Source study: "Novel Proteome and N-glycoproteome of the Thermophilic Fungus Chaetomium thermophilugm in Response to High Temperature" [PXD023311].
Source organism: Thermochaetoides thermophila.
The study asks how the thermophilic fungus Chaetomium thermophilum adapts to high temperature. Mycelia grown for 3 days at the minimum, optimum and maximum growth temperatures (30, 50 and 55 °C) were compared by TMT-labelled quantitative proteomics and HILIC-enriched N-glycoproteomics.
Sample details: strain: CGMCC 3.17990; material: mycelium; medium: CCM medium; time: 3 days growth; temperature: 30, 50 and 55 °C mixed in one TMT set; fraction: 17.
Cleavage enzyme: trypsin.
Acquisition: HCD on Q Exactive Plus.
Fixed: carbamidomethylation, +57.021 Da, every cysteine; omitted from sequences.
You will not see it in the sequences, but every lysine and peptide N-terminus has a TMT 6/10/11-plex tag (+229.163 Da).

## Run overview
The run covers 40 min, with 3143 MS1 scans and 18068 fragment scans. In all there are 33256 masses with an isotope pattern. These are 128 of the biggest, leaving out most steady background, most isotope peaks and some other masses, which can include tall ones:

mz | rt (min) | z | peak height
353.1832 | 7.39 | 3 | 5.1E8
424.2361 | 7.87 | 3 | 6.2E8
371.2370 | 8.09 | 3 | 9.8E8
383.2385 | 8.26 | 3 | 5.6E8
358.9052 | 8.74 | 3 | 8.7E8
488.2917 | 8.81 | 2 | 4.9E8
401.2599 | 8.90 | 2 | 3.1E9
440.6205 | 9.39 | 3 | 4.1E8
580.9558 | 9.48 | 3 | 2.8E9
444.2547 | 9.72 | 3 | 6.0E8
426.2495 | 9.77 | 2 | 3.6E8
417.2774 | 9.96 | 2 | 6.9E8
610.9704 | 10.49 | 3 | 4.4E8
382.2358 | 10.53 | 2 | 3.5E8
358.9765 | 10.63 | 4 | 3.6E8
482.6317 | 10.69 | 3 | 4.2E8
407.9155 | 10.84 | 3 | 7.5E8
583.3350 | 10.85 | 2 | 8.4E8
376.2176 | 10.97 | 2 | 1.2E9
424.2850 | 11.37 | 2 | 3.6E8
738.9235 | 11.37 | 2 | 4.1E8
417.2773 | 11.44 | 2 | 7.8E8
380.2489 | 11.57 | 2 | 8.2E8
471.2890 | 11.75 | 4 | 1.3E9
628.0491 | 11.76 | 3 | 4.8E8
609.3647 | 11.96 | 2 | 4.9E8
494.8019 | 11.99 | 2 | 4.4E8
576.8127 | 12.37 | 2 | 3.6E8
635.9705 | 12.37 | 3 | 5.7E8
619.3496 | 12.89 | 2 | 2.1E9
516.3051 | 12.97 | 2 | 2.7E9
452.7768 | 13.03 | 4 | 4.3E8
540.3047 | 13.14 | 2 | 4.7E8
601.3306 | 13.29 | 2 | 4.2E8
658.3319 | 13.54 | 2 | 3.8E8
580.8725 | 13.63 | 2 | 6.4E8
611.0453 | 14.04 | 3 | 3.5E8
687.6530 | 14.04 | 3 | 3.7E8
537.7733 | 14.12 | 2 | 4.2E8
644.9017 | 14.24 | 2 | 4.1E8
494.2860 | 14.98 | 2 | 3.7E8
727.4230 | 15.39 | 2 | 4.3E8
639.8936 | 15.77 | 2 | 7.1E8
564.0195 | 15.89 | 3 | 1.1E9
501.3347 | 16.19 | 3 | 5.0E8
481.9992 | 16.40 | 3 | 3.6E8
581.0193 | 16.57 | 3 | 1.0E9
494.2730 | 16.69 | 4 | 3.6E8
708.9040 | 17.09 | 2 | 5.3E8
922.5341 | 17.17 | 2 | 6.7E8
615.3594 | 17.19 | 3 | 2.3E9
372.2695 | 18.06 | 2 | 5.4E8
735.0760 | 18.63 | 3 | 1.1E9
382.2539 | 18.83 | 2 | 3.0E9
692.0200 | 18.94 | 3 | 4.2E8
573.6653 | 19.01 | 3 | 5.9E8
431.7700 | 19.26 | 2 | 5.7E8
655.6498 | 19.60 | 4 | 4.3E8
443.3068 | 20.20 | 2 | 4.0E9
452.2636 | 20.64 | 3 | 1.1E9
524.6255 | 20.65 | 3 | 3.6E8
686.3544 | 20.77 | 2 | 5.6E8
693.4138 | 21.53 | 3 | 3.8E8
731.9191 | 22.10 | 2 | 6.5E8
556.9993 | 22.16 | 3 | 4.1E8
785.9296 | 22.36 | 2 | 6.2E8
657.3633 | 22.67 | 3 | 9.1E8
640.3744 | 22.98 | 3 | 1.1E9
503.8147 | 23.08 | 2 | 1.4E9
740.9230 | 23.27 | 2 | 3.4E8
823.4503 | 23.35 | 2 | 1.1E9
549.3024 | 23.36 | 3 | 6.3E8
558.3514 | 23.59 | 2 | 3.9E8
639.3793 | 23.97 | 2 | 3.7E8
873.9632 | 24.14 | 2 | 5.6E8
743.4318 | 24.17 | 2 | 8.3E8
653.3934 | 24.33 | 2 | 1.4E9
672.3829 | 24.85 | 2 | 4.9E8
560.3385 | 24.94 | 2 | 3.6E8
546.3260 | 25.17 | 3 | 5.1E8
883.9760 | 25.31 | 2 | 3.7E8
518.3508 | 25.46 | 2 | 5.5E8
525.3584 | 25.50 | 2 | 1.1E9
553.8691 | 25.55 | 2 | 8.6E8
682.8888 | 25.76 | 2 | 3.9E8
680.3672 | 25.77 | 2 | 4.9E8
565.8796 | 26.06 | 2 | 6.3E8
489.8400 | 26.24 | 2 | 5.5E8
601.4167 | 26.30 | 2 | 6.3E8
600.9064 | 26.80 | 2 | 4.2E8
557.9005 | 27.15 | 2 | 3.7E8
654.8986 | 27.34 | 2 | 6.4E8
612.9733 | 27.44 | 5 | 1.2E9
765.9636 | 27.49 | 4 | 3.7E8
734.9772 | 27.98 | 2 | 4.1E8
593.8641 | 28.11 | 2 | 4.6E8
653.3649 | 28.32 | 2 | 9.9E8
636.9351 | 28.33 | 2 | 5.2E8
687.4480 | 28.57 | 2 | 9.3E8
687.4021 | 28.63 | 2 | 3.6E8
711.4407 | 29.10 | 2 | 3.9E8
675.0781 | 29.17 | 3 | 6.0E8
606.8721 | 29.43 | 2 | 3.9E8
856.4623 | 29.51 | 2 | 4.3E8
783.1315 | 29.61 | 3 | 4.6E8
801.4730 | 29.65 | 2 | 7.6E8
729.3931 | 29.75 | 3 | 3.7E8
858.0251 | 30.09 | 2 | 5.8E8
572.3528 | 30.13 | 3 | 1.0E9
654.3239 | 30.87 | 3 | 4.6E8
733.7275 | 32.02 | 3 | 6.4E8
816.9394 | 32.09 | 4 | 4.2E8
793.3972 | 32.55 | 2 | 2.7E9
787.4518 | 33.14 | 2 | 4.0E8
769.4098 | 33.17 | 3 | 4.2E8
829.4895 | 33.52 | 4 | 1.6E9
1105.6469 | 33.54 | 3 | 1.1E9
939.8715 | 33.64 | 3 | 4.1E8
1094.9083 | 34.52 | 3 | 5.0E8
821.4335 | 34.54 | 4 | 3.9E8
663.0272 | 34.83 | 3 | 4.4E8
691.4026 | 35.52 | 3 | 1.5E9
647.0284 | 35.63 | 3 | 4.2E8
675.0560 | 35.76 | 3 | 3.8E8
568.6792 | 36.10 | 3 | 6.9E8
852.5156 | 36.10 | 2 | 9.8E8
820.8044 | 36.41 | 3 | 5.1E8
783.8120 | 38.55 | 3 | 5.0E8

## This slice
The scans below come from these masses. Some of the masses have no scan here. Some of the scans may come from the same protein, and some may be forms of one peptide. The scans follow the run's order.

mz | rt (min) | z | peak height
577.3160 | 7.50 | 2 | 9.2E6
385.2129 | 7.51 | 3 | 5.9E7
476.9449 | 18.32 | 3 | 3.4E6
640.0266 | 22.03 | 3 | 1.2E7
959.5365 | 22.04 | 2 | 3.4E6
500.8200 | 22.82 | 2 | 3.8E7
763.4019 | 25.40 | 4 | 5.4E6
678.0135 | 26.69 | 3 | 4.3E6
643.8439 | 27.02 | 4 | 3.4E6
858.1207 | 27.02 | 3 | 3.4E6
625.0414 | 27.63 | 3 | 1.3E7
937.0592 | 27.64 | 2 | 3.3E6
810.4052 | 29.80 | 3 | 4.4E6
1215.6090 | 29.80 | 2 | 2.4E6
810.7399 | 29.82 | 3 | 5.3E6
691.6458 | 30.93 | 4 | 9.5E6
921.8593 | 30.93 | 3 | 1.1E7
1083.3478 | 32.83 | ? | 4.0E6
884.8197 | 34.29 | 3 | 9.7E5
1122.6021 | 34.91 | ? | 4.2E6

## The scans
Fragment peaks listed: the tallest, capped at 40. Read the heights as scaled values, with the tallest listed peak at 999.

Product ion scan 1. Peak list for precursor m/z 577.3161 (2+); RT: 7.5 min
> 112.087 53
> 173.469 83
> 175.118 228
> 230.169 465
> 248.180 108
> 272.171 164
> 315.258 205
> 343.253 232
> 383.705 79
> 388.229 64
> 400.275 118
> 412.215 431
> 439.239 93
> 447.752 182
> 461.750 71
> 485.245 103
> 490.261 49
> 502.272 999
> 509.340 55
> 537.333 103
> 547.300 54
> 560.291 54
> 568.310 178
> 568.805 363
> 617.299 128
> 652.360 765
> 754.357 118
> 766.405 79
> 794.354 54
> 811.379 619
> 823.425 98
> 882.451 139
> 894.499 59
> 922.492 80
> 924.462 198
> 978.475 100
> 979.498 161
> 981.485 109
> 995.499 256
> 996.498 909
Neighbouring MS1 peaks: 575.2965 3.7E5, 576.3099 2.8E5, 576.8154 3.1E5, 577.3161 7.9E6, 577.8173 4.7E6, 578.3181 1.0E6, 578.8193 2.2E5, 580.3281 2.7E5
What each peak is:
112.087: R-NH3 immonium
175.118: y1
230.169: cleaved tag
315.258: a1
343.253: b1
383.705: b5²⁺
388.229: y4
400.275: b2
412.215: b6²⁺
461.750: b7²⁺
485.245: y5-NH3
490.261: b8²⁺
502.272: y5
509.340: a3
537.333: b3
568.310: prec-H2O²⁺
568.805: prec-NH3²⁺
617.299: y6
652.360: b4
754.357: y7
766.405: b5
794.354: y8-NH3
811.379: y8
823.425: b6
894.499: a7
922.492: b7
Proposed peptides:
1. IGHDNGVGR (confidence 99%)

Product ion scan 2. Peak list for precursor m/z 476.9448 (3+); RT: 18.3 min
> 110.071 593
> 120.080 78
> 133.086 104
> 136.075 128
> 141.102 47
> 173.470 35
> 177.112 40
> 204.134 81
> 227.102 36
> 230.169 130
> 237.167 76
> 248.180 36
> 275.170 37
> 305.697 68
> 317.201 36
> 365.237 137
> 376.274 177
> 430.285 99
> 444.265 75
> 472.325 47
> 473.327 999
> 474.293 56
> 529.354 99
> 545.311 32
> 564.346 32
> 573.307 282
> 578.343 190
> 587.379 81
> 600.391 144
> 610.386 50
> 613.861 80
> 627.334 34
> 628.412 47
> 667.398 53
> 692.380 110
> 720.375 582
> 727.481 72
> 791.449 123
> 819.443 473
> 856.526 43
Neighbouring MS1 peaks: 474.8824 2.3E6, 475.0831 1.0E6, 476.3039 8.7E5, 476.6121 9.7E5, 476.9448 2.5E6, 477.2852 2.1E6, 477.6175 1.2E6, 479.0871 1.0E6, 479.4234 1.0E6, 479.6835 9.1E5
What each peak is:
110.071: H immonium
120.080: F immonium
230.169: cleaved tag
237.167: y2²⁺
305.697: y3²⁺
376.274: y1
444.265: b2
473.327: y2
545.311: a3
573.307: b3
610.386: y3
692.380: a4
720.375: b4
791.449: a5
819.443: b5
856.526: y5
Proposed peptides:
1. VDEFVHPK (confidence 99%)

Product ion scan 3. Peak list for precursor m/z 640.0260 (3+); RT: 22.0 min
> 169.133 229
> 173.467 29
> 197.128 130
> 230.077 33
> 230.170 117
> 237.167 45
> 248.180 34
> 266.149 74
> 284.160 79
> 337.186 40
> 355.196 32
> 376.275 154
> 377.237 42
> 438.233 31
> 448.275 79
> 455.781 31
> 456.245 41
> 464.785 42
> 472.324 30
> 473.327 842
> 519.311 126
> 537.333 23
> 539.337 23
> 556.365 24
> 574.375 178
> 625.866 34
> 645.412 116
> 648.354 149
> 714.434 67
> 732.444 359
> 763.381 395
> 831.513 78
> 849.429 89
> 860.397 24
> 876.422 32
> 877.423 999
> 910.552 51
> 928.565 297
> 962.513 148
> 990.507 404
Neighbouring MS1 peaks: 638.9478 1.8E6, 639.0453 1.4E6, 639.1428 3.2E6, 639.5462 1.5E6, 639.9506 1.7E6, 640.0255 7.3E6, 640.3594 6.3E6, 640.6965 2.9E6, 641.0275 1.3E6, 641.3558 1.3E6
What each peak is:
169.133: PV-CO internal
197.128: PV internal
230.077: N(+0.98)N internal
230.170: cleaved tag
237.167: y2²⁺
266.149: PVS-H2O internal
284.160: PVS internal
355.196: PVSA internal
376.275: y1
377.237: b1
448.275: b2
455.781: y7-H2O²⁺
456.245: PVSAT internal
464.785: y7²⁺
473.327: y2
519.311: b3
556.365: y3-H2O
574.375: y3
645.412: y4
648.354: b4
714.434: y5-H2O
732.444: y5
763.381: b5
831.513: y6
849.429: a6
860.397: b6-NH3
877.423: b6
910.552: y7-H2O
928.565: y7
962.513: a7
990.507: b7
Proposed peptides:
1. FAAEN(+0.98)NIPVSATPK (confidence 98%)

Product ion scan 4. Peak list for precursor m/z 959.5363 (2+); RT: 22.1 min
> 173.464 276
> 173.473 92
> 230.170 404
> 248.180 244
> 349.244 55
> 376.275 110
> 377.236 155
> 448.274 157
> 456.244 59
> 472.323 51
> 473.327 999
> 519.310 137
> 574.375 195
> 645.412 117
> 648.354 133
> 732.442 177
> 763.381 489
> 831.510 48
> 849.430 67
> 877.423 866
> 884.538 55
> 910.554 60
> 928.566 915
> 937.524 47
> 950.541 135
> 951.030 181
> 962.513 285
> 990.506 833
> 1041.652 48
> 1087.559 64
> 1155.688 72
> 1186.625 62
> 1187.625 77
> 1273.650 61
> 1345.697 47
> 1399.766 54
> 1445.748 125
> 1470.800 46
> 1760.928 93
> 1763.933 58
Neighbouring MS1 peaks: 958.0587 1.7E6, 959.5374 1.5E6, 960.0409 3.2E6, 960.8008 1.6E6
Same neutral mass as scan 3, in a different charge state and at about the same time. Shared peaks include that scan's b7, y1, y2, y3, y4, y5, y6 and y7.
What each peak is:
230.170: cleaved tag
349.244: a1
376.275: y1
377.236: b1
448.274: b2
456.244: PVSAT internal
473.327: y2
519.310: b3
574.375: y3
645.412: y4
648.354: b4
732.442: y5
763.381: b5
831.510: y6
849.430: a6
877.423: b6
910.554: y7-H2O
928.566: y7
951.030: prec-NH3²⁺
962.513: a7
990.506: b7
1041.652: y8
1087.559: b8
1155.688: y9
1186.625: b9
1187.625: b9 iso1
1273.650: b10
1399.766: y11
1445.748: b12
1470.800: y12
Proposed peptides:
1. FAAEN(+0.98)NIPVSATPK (confidence 99%)

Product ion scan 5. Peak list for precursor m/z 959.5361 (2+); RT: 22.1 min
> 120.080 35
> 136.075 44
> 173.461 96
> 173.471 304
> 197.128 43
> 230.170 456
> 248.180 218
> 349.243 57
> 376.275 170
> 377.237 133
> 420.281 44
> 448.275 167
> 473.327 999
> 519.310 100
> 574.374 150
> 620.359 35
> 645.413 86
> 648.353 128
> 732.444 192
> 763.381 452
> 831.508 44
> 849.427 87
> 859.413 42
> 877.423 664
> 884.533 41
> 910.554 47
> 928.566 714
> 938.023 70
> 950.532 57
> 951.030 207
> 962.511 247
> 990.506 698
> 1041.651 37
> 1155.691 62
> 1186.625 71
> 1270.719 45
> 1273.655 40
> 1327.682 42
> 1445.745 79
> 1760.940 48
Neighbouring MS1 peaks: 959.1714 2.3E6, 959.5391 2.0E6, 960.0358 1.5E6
Same precursor as scan 4 and at about the same time. Shared peaks include that scan's y2, y3, y4, y5, y6, y7, y8 and y9.
What each peak is:
120.080: F immonium
197.128: PV internal
230.170: cleaved tag
349.243: a1
376.275: y1
377.237: b1
420.281: a2
448.275: b2
473.327: y2
519.310: b3
574.374: y3
620.359: a4
645.413: y4
648.353: b4
732.444: y5
763.381: b5
831.508: y6
849.427: a6
859.413: b6-H2O
877.423: b6
910.554: y7-H2O
928.566: y7
950.532: prec-H2O²⁺
951.030: prec-NH3²⁺
962.511: a7
990.506: b7
1041.651: y8
1155.691: y9
1186.625: b9
1270.719: y10
1273.655: b10
1445.745: b12
Proposed peptides:
1. FAAEN(+0.98)NIPVSATPK (confidence 99%)

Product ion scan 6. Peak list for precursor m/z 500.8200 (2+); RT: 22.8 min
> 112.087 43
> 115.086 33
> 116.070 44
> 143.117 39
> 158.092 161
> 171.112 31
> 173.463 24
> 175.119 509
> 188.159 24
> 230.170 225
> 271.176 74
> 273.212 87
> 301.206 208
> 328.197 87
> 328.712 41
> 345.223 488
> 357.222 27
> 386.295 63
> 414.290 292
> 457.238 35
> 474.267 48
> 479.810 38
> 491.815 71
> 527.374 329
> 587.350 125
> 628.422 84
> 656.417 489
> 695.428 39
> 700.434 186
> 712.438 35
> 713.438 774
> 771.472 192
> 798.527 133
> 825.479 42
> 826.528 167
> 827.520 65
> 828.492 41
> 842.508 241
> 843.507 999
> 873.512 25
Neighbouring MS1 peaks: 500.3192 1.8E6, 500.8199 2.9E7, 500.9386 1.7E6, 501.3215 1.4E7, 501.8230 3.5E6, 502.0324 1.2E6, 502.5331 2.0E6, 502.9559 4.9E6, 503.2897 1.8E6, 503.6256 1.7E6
What each peak is:
112.087: R-NH3 immonium
143.117: GI-CO internal
158.092: y1-NH3
171.112: GI internal
175.119: y1
230.170: cleaved tag
271.176: y2-NH3
273.212: a1
301.206: b1
328.197: y3-NH3
345.223: y3
386.295: a2
414.290: b2
457.238: y4-NH3
474.267: y4
491.815: prec-H2O²⁺
527.374: b3
587.350: y5
628.422: a4
656.417: b4
695.428: b5-H2O
700.434: y6
713.438: b5
798.527: a6
826.528: b6
Proposed peptides:
1. ALIEGIR (confidence 75%)
2. AILEGLR (confidence 10%)
3. ALLEGLR (confidence 10%)
I/L variants: identical fragment masses.

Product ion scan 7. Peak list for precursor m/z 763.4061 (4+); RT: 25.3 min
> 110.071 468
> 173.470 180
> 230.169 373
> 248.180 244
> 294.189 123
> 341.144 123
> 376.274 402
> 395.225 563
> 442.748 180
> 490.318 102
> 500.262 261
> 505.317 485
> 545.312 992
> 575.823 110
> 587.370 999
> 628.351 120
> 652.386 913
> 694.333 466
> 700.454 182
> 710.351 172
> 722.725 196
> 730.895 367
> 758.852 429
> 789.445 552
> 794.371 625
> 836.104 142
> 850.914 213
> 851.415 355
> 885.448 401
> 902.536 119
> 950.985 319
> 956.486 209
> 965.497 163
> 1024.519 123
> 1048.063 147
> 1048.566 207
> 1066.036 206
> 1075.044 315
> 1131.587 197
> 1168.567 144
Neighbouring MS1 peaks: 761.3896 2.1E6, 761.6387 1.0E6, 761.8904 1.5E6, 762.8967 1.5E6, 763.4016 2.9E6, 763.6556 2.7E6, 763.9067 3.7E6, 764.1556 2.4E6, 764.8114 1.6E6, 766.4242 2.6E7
What each peak is:
110.071: H immonium
230.169: cleaved tag
341.144: DPQ internal
376.274: y1
395.225: y4²⁺
505.317: y2
545.312: b3
575.823: y7²⁺
628.351: y11³⁺
652.386: y3
722.725: y14³⁺
789.445: y4
836.104: y17³⁺
885.448: b6
902.536: y5
950.985: b13²⁺
956.486: b7
1024.519: b14²⁺
1048.063: y13²⁺
1048.566: y13²⁺ iso1
1066.036: b15-H2O²⁺
1075.044: b15²⁺
1131.587: b16²⁺
1168.567: b9
Proposed peptides:
1. TVDPQDAPDKPYN(+0.98)FTIHFEK (confidence 95%)

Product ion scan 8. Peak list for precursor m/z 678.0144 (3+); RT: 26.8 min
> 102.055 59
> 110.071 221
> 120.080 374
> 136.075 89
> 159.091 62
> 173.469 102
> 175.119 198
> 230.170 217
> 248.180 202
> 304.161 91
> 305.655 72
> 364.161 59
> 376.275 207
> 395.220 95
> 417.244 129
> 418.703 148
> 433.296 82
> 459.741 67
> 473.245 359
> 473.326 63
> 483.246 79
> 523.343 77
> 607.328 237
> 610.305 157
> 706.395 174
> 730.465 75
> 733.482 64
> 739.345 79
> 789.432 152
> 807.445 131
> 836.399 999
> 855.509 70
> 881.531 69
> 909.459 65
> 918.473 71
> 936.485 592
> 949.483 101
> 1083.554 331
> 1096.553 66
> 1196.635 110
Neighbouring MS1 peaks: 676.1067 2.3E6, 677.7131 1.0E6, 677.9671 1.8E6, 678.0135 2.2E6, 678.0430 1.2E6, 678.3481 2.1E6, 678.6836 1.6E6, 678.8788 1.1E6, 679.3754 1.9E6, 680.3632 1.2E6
What each peak is:
102.055: E immonium
110.071: H immonium
120.080: F immonium
136.075: Y immonium
175.119: y1
230.170: cleaved tag
305.655: y6²⁺
364.161: PEH internal
418.703: y8²⁺
473.245: y5
607.328: b3
610.305: y6
706.395: b4
739.345: y7
789.432: b5-H2O
807.445: b5
836.399: y8
918.473: b6-H2O
936.485: b6
949.483: y9
1083.554: b7
1096.553: y10
1196.635: b8
Proposed peptides:
1. VYDVTEFLPEHPGGSR (confidence 99%)

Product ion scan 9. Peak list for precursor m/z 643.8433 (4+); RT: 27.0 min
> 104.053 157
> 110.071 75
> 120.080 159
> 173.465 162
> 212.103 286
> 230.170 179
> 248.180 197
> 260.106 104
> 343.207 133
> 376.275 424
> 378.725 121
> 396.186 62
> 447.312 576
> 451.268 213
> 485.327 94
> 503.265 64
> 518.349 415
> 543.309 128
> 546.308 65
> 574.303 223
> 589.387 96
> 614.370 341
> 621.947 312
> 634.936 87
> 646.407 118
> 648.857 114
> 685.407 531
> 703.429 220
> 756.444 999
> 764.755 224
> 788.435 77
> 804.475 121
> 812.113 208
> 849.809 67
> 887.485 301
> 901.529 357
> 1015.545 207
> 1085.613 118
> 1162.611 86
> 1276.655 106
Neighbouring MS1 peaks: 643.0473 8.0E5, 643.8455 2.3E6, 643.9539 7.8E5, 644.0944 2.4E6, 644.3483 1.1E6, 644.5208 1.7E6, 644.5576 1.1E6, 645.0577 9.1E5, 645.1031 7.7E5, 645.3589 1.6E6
What each peak is:
104.053: M immonium
120.080: F immonium
212.103: NP internal
230.170: cleaved tag
260.106: MQ internal
376.275: y1
396.186: PNPS internal
447.312: y2
451.268: y8²⁺
485.327: b3
518.349: y3
543.309: y10²⁺
589.387: y4
614.370: b4
646.407: y5
648.857: y12²⁺
685.407: b5
703.429: y6
756.444: b6
804.475: y7
887.485: b7
901.529: y8
1015.545: b8
1085.613: y10
1162.611: b9
1276.655: b10
Proposed peptides:
1. AALEAAMQFNPNPSPTGGAAAK (confidence 99%)

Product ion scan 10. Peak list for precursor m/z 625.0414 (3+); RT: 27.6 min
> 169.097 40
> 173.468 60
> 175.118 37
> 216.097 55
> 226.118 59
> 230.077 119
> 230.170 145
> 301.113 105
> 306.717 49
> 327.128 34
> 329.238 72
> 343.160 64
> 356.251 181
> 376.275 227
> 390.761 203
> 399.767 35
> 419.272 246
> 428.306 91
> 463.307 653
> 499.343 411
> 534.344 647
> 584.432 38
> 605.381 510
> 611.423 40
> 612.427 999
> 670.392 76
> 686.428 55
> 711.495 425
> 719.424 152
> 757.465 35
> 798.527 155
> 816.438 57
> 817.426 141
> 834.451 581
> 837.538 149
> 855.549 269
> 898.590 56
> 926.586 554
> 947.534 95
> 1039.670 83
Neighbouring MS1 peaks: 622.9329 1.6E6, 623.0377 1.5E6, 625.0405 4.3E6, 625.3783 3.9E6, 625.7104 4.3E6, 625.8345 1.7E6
What each peak is:
216.097: SGA internal
230.077: N(+0.98)N internal
230.170: cleaved tag
301.113: N(+0.98)NA internal
329.238: b1
343.160: LN(+0.98)N internal
376.275: y1
428.306: b2
463.307: y2
499.343: b3
534.344: y3
584.432: a4
605.381: y4
612.427: b4
711.495: b5
719.424: y5
798.527: b6
816.438: y6-H2O
817.426: y6-NH3
834.451: y6
837.538: b7-H2O
855.549: b7
898.590: a8
926.586: b8
947.534: y7
1039.670: b9
Proposed peptides:
1. VVAIVSGALN(+0.98)NAASK (confidence 95%)
2. VVAIVSGALNN(+0.98)AASK (confidence 5%)
Localization is not certain.

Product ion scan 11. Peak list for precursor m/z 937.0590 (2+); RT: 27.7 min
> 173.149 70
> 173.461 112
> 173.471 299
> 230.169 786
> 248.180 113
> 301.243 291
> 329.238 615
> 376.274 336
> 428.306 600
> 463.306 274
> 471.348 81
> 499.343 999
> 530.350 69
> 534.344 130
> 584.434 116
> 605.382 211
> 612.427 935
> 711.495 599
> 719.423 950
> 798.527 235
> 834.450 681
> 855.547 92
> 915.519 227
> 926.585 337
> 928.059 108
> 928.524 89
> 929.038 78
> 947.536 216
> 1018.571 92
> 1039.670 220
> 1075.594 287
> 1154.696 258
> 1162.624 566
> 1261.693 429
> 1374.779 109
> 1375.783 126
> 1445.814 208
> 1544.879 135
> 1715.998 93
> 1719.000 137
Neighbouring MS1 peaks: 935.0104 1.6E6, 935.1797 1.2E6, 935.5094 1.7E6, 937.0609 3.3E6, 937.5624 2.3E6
The same neutral mass as scan 10, in a different charge state and at about the same time. The peaks in common include scan 10's b9, y1, y2, y3, y4, y5, y6 and y7.
What each peak is:
230.169: cleaved tag
301.243: a1
329.238: b1
376.274: y1
428.306: b2
463.306: y2
471.348: a3
499.343: b3
534.344: y3
584.434: a4
605.382: y4
612.427: b4
711.495: b5
719.423: y5
798.527: b6
834.450: y6
855.547: b7
926.585: b8
928.059: prec-H2O²⁺
947.536: y7
1018.571: y8
1039.670: b9
1075.594: y9
1154.696: b10
1162.624: y10
1261.693: y11
1374.779: y12
1375.783: y12 iso1
1445.814: y13
1544.879: y14
Proposed peptides:
1. VVAIVSGALN(+0.98)NAASK (confidence 99%)

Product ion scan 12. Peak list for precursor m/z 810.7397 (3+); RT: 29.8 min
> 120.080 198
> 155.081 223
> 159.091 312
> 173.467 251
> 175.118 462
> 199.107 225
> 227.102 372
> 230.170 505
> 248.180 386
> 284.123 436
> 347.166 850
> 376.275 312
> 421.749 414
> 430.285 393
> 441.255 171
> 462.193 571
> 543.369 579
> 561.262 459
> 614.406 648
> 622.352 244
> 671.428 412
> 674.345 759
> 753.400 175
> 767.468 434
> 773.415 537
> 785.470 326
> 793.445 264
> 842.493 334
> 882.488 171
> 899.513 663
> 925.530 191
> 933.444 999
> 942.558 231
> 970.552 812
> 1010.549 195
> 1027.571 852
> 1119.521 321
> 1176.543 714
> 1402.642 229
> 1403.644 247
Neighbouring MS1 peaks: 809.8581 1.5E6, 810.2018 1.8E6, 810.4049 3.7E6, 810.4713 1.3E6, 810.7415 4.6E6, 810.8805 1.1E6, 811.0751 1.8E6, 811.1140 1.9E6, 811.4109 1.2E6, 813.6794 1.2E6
What each peak is:
155.081: GP internal
159.091: W immonium
175.118: y1
199.107: PE-CO internal
227.102: PE internal
230.170: cleaved tag
284.123: GPE internal
347.166: y3
430.285: b2
462.193: y4
543.369: b3
561.262: y5
614.406: b4
671.428: b5
674.345: y6
773.415: y7
785.470: b6
842.493: b7
882.488: b8-NH3
899.513: b8
933.444: y8
942.558: a9
970.552: b9
1010.549: b10-NH3
1027.571: b10
1119.521: y9
1176.543: y10
1402.642: y12
1403.644: y12 iso1
Proposed peptides:
1. TVLAGNGGAGPEGWCVLVDGDR selected as M+1 (confidence 99%)

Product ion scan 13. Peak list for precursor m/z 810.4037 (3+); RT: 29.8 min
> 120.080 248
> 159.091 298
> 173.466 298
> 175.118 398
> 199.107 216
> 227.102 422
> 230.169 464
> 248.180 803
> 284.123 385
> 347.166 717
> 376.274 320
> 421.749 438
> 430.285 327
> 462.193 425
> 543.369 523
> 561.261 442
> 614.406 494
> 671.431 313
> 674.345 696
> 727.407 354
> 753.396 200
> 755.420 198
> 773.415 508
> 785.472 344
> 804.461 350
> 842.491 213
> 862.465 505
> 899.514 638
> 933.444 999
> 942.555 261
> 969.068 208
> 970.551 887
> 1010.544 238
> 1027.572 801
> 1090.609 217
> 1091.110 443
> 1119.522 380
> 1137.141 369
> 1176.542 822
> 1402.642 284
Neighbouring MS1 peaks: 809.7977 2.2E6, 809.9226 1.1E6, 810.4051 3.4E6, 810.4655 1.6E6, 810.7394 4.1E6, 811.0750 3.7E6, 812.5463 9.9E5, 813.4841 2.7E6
What each peak is:
159.091: W immonium
175.118: y1
199.107: PE-CO internal
227.102: PE internal
230.169: cleaved tag
284.123: GPE internal
347.166: y3
430.285: b2
462.193: y4
543.369: b3
561.261: y5
614.406: b4
671.431: b5
674.345: y6
773.415: y7
785.472: b6
842.491: b7
899.514: b8
933.444: y8
942.555: a9
970.551: b9
1010.544: b10-NH3
1027.572: b10
1119.522: y9
1176.542: y10
1402.642: y12
Proposed peptides:
1. TVLAGNGGAGPEGWCVLVDGDR (confidence 99%)

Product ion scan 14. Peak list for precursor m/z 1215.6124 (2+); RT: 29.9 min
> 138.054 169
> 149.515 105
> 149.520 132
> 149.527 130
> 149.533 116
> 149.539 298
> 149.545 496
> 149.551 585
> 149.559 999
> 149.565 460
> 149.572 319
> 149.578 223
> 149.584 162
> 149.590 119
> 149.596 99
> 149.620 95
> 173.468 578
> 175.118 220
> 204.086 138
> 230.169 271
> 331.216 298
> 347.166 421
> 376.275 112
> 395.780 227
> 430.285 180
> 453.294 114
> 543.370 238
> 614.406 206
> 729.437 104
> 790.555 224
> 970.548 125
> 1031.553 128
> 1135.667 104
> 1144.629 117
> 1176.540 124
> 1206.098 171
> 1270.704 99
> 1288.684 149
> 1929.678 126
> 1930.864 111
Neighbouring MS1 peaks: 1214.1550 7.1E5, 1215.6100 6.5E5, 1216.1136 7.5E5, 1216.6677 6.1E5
What each peak is:
175.118: y1
230.169: cleaved tag
331.216: b1
347.166: y3
430.285: b2
543.370: b3
614.406: b4
970.548: b9
1176.540: y10
1206.098: prec-H2O²⁺
Proposed peptides:
1. TVLAGNGGAGPEGWCVLVDGDR selected as M+1 (confidence 90%)

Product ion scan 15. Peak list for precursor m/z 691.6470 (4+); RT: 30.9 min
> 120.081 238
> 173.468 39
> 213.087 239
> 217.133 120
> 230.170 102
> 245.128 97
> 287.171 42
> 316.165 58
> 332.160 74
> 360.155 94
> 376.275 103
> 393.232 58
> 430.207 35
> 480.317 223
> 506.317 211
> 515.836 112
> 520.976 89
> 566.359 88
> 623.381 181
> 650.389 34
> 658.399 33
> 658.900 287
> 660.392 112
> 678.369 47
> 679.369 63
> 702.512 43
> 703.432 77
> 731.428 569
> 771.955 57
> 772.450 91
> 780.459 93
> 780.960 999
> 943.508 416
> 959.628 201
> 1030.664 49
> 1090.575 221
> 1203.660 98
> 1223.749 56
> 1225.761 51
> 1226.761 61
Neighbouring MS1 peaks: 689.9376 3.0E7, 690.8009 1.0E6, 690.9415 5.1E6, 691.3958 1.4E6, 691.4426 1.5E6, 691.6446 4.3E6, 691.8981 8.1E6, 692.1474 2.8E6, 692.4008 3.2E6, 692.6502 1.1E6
What each peak is:
120.081: F immonium
213.087: PD internal
217.133: PF-CO internal
230.170: cleaved tag
245.128: PF internal
316.165: PFA internal
360.155: PDF internal
376.275: y1
393.232: b1
430.207: PFAN internal
480.317: y4²⁺
506.317: b2
515.836: y5²⁺
520.976: y10³⁺
566.359: y6²⁺
623.381: y7²⁺
650.389: y8-NH3²⁺
658.900: y8²⁺
660.392: b4
703.432: a5
731.428: b5
771.955: y10-H2O²⁺
772.450: y10-NH3²⁺
780.960: y10²⁺
943.508: b7
959.628: y4
1030.664: y5
1090.575: b8
1203.660: b9
Proposed peptides:
1. YLPGAPDFIPFANTAPEKK (confidence 99%)

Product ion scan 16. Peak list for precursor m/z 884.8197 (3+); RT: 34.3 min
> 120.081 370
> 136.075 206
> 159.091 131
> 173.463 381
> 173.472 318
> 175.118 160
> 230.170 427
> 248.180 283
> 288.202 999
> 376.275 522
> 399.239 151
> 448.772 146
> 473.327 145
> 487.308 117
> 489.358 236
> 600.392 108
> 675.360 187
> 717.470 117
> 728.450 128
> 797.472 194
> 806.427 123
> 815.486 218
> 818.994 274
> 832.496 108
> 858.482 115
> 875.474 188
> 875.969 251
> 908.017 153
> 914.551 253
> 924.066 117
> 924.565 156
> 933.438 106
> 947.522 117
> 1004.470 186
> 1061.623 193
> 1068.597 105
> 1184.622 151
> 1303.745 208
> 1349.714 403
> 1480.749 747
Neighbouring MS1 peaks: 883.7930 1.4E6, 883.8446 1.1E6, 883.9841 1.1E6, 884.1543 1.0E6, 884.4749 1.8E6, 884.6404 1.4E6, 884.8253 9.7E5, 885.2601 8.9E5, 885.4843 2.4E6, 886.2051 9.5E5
What each peak is:
120.081: F immonium
230.170: cleaved tag
376.275: y1
487.308: b3
489.358: y2
600.392: b4
675.360: y10²⁺
717.470: y4
728.450: b5
797.472: b6-H2O
815.486: b6
832.496: y5
914.551: b7
947.522: y6
1061.623: b8
1303.745: b10
1349.714: y10
Proposed peptides:
1. SLGIQSVFLQ(+0.98)PGTFDDEVLK (confidence 90%)

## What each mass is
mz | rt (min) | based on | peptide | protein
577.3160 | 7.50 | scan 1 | IGHDNGVGR | Argininosuccinate synthase (G0S254)
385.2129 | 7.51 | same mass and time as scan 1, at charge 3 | IGHDNGVGR | Argininosuccinate synthase (G0S254)
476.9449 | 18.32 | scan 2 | VDEFVHPK | Argininosuccinate synthase (G0S254)
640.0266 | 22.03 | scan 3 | FAAEN(+0.98)NIPVSATPK | Argininosuccinate synthase (G0S254)
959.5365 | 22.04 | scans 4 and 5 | FAAEN(+0.98)NIPVSATPK | Argininosuccinate synthase (G0S254)
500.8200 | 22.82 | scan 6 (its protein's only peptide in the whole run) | ALIEGIR (I or L uncertain) | RNA helicase (G0S0B9) (rests on one peptide)
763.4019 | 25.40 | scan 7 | TVDPQDAPDKPYN(+0.98)FTIHFEK | Argininosuccinate synthase (G0S254)
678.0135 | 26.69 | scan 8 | VYDVTEFLPEHPGGSR | L-lactate dehydrogenase (cytochrome) (G0RZP5)
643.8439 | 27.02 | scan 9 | AALEAAMQFNPNPSPTGGAAAK | L-lactate dehydrogenase (cytochrome) (G0RZP5)
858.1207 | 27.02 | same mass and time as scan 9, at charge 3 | AALEAAMQFNPNPSPTGGAAAK | L-lactate dehydrogenase (cytochrome) (G0RZP5)
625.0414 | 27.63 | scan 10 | VVAIVSGALN(+0.98)NAASK (site uncertain) | serine--tRNA ligase (G0S7G2)
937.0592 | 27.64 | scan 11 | VVAIVSGALN(+0.98)NAASK | serine--tRNA ligase (G0S7G2)
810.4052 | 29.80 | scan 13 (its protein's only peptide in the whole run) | TVLAGNGGAGPEGWCVLVDGDR | CoA-binding domain-containing protein (G0S7L1) (rests on one peptide)
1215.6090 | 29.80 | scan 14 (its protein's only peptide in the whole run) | TVLAGNGGAGPEGWCVLVDGDR selected as M+1 | CoA-binding domain-containing protein (G0S7L1) (rests on one peptide)
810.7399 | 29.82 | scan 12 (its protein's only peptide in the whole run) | TVLAGNGGAGPEGWCVLVDGDR selected as M+1 | CoA-binding domain-containing protein (G0S7L1) (rests on one peptide)
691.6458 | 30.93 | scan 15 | YLPGAPDFIPFANTAPEKK | serine--tRNA ligase (G0S7G2)
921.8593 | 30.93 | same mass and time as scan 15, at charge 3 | YLPGAPDFIPFANTAPEKK | serine--tRNA ligase (G0S7G2)
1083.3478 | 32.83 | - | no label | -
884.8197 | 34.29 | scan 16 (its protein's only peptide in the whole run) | SLGIQSVFLQ(+0.98)PGTFDDEVLK | CoA-binding domain-containing protein (G0S7L1) (rests on one peptide)
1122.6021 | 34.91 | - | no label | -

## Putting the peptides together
- Scans 1, 2, 3, 4, 5 and 7: 4 peptides of Argininosuccinate synthase (CTHT_0016030, G0S254, Chaetomium thermophilum). These scans cover residues 188-201, 235-254, 280-288 and 930-937 of its 981 residues.
- Scans 8 and 9: 2 peptides of L-lactate dehydrogenase (cytochrome) (CTHT_0003700, G0RZP5, Chaetomium thermophilum). These scans cover residues 54-69 and 309-330 of its 544 residues.
- Scans 10, 11 and 15: 2 peptides of serine--tRNA ligase (CTHT_0028030, G0S7G2, Chaetomium thermophilum). These scans cover residues 316-330 and 414-432 of its 439 residues.
- Scans 12, 13, 14 and 16: 2 peptides of CoA-binding domain-containing protein (CTHT_0036710, G0S7L1, Chaetomium thermophilum). These scans cover residues 79-98 and 106-127 of its 135 residues.